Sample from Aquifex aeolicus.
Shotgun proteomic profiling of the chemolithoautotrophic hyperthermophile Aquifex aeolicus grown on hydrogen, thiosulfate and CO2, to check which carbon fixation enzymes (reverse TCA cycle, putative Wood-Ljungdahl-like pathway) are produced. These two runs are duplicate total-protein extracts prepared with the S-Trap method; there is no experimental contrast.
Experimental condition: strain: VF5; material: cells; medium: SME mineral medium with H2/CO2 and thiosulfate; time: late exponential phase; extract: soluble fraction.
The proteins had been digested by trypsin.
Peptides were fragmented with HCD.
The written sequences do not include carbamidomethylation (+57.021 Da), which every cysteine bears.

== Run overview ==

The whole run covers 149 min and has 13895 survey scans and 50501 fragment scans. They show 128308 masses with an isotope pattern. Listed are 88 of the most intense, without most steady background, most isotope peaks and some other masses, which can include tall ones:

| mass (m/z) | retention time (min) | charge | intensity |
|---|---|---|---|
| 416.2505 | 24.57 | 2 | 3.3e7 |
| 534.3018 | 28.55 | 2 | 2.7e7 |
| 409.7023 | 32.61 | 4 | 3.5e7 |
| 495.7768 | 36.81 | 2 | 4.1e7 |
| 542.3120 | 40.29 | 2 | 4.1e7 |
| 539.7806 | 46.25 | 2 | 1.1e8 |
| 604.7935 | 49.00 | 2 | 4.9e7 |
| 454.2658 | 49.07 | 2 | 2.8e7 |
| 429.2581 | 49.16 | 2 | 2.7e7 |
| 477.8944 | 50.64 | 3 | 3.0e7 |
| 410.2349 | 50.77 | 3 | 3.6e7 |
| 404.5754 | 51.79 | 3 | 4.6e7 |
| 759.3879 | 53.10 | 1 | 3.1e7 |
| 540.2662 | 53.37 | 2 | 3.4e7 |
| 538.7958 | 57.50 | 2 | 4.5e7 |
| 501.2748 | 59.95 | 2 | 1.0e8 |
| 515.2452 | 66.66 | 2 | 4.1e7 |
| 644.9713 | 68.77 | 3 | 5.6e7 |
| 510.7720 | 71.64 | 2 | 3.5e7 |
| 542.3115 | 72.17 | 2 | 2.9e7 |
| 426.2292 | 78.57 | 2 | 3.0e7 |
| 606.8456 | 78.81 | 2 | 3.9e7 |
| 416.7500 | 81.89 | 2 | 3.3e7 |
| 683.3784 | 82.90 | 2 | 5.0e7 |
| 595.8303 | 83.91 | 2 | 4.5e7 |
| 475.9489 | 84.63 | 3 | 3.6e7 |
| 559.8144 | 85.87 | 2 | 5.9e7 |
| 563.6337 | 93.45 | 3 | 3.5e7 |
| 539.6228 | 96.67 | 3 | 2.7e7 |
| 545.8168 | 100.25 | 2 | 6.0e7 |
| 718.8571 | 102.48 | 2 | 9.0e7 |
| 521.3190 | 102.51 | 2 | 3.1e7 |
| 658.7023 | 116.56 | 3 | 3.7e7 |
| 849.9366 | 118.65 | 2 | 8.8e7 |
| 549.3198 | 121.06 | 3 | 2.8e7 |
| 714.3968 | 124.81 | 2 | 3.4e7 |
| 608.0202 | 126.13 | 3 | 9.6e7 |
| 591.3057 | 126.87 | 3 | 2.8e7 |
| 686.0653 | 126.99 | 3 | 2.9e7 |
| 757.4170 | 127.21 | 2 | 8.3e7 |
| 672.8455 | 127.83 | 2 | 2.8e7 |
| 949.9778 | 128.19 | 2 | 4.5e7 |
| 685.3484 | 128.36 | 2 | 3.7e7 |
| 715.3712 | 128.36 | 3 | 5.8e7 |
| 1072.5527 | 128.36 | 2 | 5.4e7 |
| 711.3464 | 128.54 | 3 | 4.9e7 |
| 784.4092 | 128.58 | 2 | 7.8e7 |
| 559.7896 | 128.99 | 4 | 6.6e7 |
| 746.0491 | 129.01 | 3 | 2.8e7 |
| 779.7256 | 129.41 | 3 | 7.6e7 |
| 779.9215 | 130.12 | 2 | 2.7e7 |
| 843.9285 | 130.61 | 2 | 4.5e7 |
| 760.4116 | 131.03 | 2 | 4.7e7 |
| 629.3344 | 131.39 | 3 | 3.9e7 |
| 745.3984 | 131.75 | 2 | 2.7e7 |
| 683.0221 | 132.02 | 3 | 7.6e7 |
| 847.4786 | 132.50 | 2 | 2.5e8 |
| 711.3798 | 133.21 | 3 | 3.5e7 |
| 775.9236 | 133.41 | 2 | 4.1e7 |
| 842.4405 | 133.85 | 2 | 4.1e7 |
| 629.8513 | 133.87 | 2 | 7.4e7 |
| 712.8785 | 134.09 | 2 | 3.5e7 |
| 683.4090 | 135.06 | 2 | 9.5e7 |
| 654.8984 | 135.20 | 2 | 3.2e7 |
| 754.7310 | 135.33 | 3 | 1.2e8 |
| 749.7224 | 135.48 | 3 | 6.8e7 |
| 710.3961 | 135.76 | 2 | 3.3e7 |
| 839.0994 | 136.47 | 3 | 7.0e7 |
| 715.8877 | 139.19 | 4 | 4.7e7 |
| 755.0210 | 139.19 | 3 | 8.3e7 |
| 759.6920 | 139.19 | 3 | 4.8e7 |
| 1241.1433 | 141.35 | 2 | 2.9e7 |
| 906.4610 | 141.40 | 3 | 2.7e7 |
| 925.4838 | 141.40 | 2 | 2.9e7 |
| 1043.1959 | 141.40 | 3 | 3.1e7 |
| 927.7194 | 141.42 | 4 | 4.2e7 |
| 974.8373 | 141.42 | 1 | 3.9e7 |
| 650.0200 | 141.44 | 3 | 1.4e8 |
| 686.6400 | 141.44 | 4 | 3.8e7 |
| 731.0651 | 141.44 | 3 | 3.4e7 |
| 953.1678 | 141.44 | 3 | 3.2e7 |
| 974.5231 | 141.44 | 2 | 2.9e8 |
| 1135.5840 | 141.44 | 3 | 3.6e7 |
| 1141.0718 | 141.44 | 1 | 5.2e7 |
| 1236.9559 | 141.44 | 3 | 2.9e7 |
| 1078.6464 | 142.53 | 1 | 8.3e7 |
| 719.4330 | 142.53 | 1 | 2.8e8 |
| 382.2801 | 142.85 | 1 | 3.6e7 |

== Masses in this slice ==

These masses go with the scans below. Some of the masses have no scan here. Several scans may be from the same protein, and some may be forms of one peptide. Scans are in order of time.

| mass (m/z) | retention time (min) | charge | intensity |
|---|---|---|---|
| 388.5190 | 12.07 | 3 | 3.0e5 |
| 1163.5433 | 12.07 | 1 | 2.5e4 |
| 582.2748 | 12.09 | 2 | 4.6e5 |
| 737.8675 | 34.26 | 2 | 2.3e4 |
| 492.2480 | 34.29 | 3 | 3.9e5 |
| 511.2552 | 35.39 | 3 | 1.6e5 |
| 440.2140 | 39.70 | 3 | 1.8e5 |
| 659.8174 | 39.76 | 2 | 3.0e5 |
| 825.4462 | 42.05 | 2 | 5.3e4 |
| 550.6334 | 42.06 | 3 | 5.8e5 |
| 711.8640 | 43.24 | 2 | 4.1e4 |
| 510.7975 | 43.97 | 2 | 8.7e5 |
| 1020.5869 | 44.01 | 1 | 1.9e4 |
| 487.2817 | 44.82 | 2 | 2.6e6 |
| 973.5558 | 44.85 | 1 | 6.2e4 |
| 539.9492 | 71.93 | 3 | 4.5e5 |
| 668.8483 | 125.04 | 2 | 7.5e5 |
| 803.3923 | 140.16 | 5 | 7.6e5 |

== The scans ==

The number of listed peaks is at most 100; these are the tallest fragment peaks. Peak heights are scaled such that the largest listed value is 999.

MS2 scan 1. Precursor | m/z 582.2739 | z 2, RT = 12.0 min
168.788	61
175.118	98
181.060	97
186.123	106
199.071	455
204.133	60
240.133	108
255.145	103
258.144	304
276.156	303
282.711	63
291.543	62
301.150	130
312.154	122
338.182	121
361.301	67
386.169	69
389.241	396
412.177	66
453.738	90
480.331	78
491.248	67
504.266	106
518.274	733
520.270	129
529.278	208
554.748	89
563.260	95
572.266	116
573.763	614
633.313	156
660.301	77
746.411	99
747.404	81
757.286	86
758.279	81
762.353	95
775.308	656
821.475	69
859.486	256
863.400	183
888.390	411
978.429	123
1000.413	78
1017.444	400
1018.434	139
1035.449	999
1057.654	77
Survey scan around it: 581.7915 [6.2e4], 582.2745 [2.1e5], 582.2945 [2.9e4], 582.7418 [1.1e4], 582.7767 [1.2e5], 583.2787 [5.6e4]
Candidates, best first: {"KGDTEEDIEK": "99%"}
Peaks accounted for:
276.16	y2
389.24	y3
504.27	y4
633.31	y5
762.35	y6
863.40	y7
978.43	y8
1035.45	y9
186.12	b2
301.15	b3
775.31	b7
888.39	b8
1017.44	b9
258.14	y2-H2O
1018.43	y9-NH3
758.28	b7-NH3
1000.41	b9-NH3
573.76	precursor-NH3(2+)

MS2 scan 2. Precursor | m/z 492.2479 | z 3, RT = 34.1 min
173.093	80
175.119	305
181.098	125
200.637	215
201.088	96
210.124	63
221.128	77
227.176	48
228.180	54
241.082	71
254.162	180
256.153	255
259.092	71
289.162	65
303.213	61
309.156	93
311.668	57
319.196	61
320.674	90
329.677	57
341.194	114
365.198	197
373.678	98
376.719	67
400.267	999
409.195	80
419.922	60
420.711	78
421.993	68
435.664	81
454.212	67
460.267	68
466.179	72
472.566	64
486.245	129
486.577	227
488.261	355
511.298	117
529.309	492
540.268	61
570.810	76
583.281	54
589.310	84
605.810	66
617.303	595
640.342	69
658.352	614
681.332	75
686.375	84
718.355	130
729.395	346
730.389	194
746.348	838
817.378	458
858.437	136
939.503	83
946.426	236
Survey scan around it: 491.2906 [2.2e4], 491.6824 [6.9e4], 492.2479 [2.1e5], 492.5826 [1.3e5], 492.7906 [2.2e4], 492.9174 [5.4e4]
Candidates, best first: {"RPSFEEAEEPKR": "99%"}
Peaks accounted for:
175.12	y1
303.21	y2
400.27	y3
200.64	y3(2+)
529.31	y4
658.35	y5
329.68	y5(2+)
729.40	y6
365.20	y6(2+)
858.44	y7
254.16	b2
341.19	b3
488.26	b4
617.30	b5
309.16	b5(2+)
746.35	b6
373.68	b6(2+)
817.38	b7
409.20	b7(2+)
946.43	b8
511.30	y4-H2O
256.15	y4-H2O(2+)
640.34	y5-H2O
320.67	y5-H2O(2+)
420.71	y7-H2O(2+)
460.27	a4
589.31	a5
718.36	a6
486.25	precursor-H2O(3+)
486.58	precursor-NH3(3+)
173.09	internal EA-CO
201.09	internal EA
241.08	internal EE-H2O
259.09	internal EE

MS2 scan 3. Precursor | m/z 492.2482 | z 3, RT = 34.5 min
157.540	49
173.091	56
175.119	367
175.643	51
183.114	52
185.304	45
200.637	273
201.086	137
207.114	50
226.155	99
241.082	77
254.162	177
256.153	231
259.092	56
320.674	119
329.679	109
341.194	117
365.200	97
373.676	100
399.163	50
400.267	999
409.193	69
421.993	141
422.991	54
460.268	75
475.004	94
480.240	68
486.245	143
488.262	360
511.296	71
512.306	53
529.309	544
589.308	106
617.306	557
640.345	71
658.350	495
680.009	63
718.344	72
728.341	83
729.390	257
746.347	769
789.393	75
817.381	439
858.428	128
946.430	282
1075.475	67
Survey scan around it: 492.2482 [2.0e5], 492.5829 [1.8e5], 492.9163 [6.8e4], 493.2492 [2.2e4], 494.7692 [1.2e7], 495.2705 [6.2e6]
Same precursor as scan 2 and at about the same time. Shared peaks include scan 2's y3, y3(2+), y4, y5, y5(2+), y6, y6(2+) and y7.
Candidates, best first: {"RPSFEEAEEPKR": "99%"}
Peaks accounted for:
175.12	y1
400.27	y3
200.64	y3(2+)
529.31	y4
658.35	y5
329.68	y5(2+)
729.39	y6
365.20	y6(2+)
858.43	y7
254.16	b2
341.19	b3
488.26	b4
617.31	b5
746.35	b6
373.68	b6(2+)
817.38	b7
409.19	b7(2+)
946.43	b8
1075.48	b9
511.30	y4-H2O
256.15	y4-H2O(2+)
640.35	y5-H2O
320.67	y5-H2O(2+)
728.34	b6-H2O
460.27	a4
589.31	a5
789.39	a7
486.25	precursor-H2O(3+)
173.09	internal EA-CO
201.09	internal EA
226.16	internal PK
241.08	internal EE-H2O
259.09	internal EE

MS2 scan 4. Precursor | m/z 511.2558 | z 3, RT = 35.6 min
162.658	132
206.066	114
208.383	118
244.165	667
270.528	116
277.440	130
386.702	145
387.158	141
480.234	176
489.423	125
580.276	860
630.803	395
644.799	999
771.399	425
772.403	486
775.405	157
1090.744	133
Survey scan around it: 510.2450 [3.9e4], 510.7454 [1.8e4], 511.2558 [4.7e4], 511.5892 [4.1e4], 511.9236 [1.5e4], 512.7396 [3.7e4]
Candidates, best first: {"GRRPSFEEAEEPK": "80%"}
Peaks accounted for:
244.17	y2
480.23	b8(2+)
580.28	b10(2+)
644.80	b11(2+)

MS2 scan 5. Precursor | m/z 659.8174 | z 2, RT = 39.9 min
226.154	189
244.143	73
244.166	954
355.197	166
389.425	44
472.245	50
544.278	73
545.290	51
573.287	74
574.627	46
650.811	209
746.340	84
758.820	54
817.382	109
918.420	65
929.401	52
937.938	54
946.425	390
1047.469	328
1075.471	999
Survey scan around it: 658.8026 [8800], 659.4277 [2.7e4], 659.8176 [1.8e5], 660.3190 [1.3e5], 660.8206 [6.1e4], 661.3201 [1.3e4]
Compared with scan 2, the neutral mass is about 156.10 Da lighter. The peaks in common include that scan's b6, b7 and b8. Moved by the same mass: scan 2's y3 to 244.17 (y2 here), y6 to 573.29 (y5 here).
Candidates, best first: {"RPSFEEAEEPK": "90%"}
Peaks accounted for:
244.17	y2
573.29	y5
746.34	b6
817.38	b7
946.43	b8
1075.47	b9
226.15	y2-H2O
355.20	y3-H2O
1047.47	y9-H2O
929.40	b8-NH3
650.81	precursor-H2O(2+)

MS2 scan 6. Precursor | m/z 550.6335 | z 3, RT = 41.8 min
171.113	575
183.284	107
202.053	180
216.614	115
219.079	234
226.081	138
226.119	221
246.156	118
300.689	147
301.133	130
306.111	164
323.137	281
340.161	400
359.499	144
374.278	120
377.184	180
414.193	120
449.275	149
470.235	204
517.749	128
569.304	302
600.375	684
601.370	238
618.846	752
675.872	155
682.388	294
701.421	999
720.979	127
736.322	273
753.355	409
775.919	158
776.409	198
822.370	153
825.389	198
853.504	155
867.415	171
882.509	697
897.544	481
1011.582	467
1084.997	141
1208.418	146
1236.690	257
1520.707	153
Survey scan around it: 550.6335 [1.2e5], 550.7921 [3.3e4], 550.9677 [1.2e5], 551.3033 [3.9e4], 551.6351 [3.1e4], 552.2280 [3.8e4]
Candidates, best first: {"VAENPQNPVTPEKVK": "99%"}
Peaks accounted for:
374.28	y3
600.38	y5
300.69	y5(2+)
701.42	y6
897.54	y8
449.28	y8(2+)
1011.58	y9
1236.69	y11
618.85	y11(2+)
675.87	y12(2+)
775.92	y14(2+)
171.11	b2
414.19	b4
753.36	b7
736.32	b7-NH3
226.12	internal PQ
340.16	internal NPQ
Likely interfering peptide: AM(ox)SLIVHEGK (2+, m/z 550.79): b2 219.08, b3 306.11, y4 470.24, y5 569.30, y6 682.39, y8 882.51

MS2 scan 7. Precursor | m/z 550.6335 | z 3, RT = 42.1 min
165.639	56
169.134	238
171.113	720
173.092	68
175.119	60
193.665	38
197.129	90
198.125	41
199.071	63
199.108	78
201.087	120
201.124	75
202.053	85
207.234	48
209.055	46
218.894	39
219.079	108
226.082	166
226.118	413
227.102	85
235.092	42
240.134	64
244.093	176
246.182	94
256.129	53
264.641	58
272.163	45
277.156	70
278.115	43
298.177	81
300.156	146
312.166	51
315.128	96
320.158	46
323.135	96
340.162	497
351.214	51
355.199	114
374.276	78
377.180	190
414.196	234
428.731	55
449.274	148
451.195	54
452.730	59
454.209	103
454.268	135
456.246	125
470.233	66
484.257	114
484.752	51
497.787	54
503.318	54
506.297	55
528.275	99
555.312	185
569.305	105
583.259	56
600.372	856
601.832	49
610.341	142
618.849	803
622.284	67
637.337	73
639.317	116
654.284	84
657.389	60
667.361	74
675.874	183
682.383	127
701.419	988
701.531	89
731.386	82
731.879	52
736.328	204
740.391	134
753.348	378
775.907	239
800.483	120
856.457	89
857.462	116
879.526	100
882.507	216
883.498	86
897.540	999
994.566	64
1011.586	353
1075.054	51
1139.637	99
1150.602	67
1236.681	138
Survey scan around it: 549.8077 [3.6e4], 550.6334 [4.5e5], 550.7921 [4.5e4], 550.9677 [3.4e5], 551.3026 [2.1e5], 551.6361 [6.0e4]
Same precursor as scan 6 and at about the same time. Recurring here: that scan's y6, y8, y8(2+), y9, y11, y11(2+), y12(2+) and y14(2+).
Candidates, best first: {"VAENPQNPVTPEKVK": "99%"}
Peaks accounted for:
246.18	y2
374.28	y3
503.32	y4
600.37	y5
701.42	y6
351.21	y6(2+)
800.48	y7
897.54	y8
449.27	y8(2+)
1011.59	y9
506.30	y9(2+)
1139.64	y10
1236.68	y11
618.85	y11(2+)
675.87	y12(2+)
740.39	y13(2+)
775.91	y14(2+)
171.11	b2
300.16	b3
414.20	b4
639.32	b6
753.35	b7
879.53	y8-H2O
994.57	y9-NH3
497.79	y9-NH3(2+)
610.34	y11-NH3(2+)
667.36	y12-NH3(2+)
731.39	y13-H2O(2+)
731.88	y13-NH3(2+)
622.28	b6-NH3
736.33	b7-NH3
272.16	a3
169.13	internal PV-CO
173.09	internal AE-CO
197.13	internal PV
198.13	internal PQ-CO
199.11	internal TP
201.09	internal AE
201.12	internal VT
226.08	internal EN-H2O
226.12	internal PQ
227.10	internal PE
244.09	internal EN
298.18	internal PVT
315.13	internal AEN
340.16	internal NPQ
355.20	internal PEK
454.27	internal PEKV
456.25	internal TPEK
Likely interfering peptide: AM(ox)SLIVHEGK (2+, m/z 550.79): b2 219.08, y4 470.23, y5 569.31, y6 682.38, y8 882.51

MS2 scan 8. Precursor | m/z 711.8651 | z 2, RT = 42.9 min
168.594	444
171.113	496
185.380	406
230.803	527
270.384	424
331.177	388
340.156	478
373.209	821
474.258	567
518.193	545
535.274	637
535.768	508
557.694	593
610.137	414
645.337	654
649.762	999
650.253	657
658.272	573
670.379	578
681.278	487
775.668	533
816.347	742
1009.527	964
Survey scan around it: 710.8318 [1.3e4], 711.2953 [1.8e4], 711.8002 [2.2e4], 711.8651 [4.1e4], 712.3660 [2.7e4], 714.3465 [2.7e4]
Against scan 6, this peptide measures about 227.16 Da lighter. The peaks in common include scan 6's b2. Shifted by that mass: that scan's y5 to 373.21 (y3 here), y6 to 474.26 (y4 here), y8 to 670.38 (y6 here), y11 to 1009.53 (y9 here).
Candidates, best first: {"VAENPQNPVTPEK": "90%"}
Peaks accounted for:
373.21	y3
474.26	y4
670.38	y6
1009.53	y9
171.11	b2

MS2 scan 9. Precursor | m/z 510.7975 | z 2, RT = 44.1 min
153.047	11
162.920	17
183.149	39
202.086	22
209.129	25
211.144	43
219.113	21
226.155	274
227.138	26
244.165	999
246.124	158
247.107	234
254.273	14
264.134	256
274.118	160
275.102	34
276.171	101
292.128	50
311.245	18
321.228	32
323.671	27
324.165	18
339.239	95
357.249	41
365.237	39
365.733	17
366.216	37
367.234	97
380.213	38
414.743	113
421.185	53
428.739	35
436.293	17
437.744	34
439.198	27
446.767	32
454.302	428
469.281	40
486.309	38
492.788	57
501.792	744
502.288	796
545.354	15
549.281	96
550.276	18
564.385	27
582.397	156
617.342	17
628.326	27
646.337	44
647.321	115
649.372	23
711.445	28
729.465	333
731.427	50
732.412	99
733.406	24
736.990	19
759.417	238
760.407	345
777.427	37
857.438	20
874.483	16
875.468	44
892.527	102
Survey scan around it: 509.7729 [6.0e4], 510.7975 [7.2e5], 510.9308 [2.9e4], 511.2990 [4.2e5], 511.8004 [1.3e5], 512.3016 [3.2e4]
Candidates, best first: {"QYFKPLPK": "99%"}
Peaks accounted for:
244.17	y2
357.25	y3
454.30	y4
582.40	y5
729.47	y6
365.24	y6(2+)
892.53	y7
446.77	y7(2+)
292.13	b2
439.20	b3
777.43	b6
874.48	b7
437.74	b7(2+)
226.16	y2-H2O
227.14	y2-NH3
339.24	y3-H2O
436.29	y4-H2O
274.12	b2-H2O
275.10	b2-NH3
421.19	b3-H2O
549.28	b4-H2O
646.34	b5-H2O
647.32	b5-NH3
323.67	b5-H2O(2+)
324.17	b5-NH3(2+)
759.42	b6-H2O
760.41	b6-NH3
380.21	b6-H2O(2+)
428.74	b7-H2O(2+)
264.13	a2
501.79	precursor-H2O(2+)
502.29	precursor-NH3(2+)
183.15	internal PL-CO
211.14	internal PL
276.17	internal FK
486.31	internal FKPL

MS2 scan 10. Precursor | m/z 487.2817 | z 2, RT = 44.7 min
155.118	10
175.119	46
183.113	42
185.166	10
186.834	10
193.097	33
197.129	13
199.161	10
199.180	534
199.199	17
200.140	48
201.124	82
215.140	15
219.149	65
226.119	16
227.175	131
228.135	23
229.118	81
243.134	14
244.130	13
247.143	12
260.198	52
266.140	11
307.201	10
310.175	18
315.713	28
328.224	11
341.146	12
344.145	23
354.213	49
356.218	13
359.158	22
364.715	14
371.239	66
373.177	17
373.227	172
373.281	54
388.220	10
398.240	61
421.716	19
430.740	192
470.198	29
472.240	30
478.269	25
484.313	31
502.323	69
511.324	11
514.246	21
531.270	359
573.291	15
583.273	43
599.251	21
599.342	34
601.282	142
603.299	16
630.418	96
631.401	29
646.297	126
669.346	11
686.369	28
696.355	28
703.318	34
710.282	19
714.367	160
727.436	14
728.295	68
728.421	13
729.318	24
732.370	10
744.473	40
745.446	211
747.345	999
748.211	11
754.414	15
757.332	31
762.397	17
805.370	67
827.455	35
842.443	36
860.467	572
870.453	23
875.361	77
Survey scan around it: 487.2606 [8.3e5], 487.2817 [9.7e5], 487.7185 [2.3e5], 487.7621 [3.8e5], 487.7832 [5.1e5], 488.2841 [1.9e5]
Candidates, best first: {"IDDKELLK": "99%"}
Peaks accounted for:
260.20	y2
373.28	y3
502.32	y4
630.42	y5
315.71	y5(2+)
745.45	y6
373.23	y6(2+)
860.47	y7
430.74	y7(2+)
229.12	b2
344.15	b3
472.24	b4
601.28	b5
714.37	b6
827.46	b7
484.31	y4-H2O
307.20	y5-NH3(2+)
727.44	y6-H2O
728.42	y6-NH3
364.72	y6-NH3(2+)
583.27	b5-H2O
696.36	b6-H2O
201.12	a2
573.29	a5
686.37	a6
356.22	internal ELL
359.16	internal DDK
Likely interfering peptide: IITDCPVR (2+, m/z 487.26): y1 175.12, b2 227.18, b3 328.22, y3 371.24, y4 531.27, y5 646.30, y6 747.35

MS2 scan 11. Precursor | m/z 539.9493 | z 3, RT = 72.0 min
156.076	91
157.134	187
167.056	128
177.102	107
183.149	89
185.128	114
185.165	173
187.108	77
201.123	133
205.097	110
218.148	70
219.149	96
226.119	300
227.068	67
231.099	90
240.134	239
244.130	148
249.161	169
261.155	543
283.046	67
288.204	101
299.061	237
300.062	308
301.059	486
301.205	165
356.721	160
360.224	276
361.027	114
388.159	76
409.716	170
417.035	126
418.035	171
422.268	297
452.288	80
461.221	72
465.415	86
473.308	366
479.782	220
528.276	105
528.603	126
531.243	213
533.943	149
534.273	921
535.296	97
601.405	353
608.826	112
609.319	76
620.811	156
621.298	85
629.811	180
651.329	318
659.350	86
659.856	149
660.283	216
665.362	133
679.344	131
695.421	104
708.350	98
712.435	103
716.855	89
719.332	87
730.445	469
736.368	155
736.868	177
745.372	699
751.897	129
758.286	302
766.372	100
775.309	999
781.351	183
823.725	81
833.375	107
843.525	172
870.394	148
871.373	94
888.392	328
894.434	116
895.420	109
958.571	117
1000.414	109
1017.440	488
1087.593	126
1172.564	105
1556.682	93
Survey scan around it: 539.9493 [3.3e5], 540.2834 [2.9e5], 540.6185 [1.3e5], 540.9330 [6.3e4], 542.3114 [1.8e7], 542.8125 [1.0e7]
Compared with scan 1, this peptide measures about 454.29 Da heavier. The peaks in common include scan 1's b7, b8 and b9. Moved by the same mass: scan 1's y2 to 730.45 (y6 here), y3 to 843.53 (y7 here), y5 to 1087.59 (y9 here).
Candidates, best first: {"KGDTEEDIEKLVNK": "99%"}
Peaks accounted for:
261.16	y2
360.22	y3
473.31	y4
601.41	y5
301.21	y5(2+)
730.45	y6
843.53	y7
422.27	y7(2+)
479.78	y8(2+)
1087.59	y9
608.83	y10(2+)
659.35	y11(2+)
716.86	y12(2+)
745.37	y13(2+)
531.24	b5
660.28	b6
775.31	b7
388.16	b7(2+)
888.39	b8
1017.44	b9
629.81	b11(2+)
679.34	b12(2+)
736.37	b13(2+)
244.13	y2-NH3
712.44	y6-H2O
356.72	y6-H2O(2+)
535.30	y9-H2O(2+)
708.35	y12-NH3(2+)
736.87	y13-NH3(2+)
758.29	b7-NH3
871.37	b8-NH3
1000.41	b9-NH3
620.81	b11-H2O(2+)
621.30	b11-NH3(2+)
533.94	precursor-H2O(3+)
534.27	precursor-NH3(3+)
231.10	internal TE

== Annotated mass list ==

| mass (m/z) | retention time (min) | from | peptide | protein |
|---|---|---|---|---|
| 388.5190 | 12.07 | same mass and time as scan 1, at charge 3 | KGDTEEDIEK | dtd |
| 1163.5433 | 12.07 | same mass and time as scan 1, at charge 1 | KGDTEEDIEK | dtd |
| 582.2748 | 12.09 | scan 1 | KGDTEEDIEK | dtd |
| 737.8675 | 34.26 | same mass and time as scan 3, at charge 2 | RPSFEEAEEPKR | dtd |
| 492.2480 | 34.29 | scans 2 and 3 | RPSFEEAEEPKR | dtd |
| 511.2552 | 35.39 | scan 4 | GRRPSFEEAEEPK (uncertain) | dtd, if the peptide is right |
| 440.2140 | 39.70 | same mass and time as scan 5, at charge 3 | RPSFEEAEEPK | dtd |
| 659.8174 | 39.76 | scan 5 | RPSFEEAEEPK | dtd |
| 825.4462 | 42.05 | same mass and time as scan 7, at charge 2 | VAENPQNPVTPEKVK | cpx |
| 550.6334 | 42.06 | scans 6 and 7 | VAENPQNPVTPEKVK | cpx |
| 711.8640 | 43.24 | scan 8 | VAENPQNPVTPEK | cpx |
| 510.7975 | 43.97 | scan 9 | QYFKPLPK | cpx |
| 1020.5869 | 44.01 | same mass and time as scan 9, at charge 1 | QYFKPLPK | cpx |
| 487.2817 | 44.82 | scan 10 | IDDKELLK | cpx |
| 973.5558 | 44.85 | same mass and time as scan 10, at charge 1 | IDDKELLK | cpx |
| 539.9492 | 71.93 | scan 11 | KGDTEEDIEKLVNK | dtd |
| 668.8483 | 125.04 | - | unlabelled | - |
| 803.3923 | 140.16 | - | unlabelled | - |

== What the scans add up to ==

- Scans 1, 2, 3, 5 and 11: 4 peptides of D-aminoacyl-tRNA deacylase (dtd, O66742). These scans cover residues 35-48 and 90-101 of its 148 residues. Scan 4 may belong here too.
- Scans 6, 7, 8, 9 and 10: 4 peptides of Cytochrome c peroxidase (cpx, O66533). These scans cover residues 21-28 and 32-54 of its 355 residues.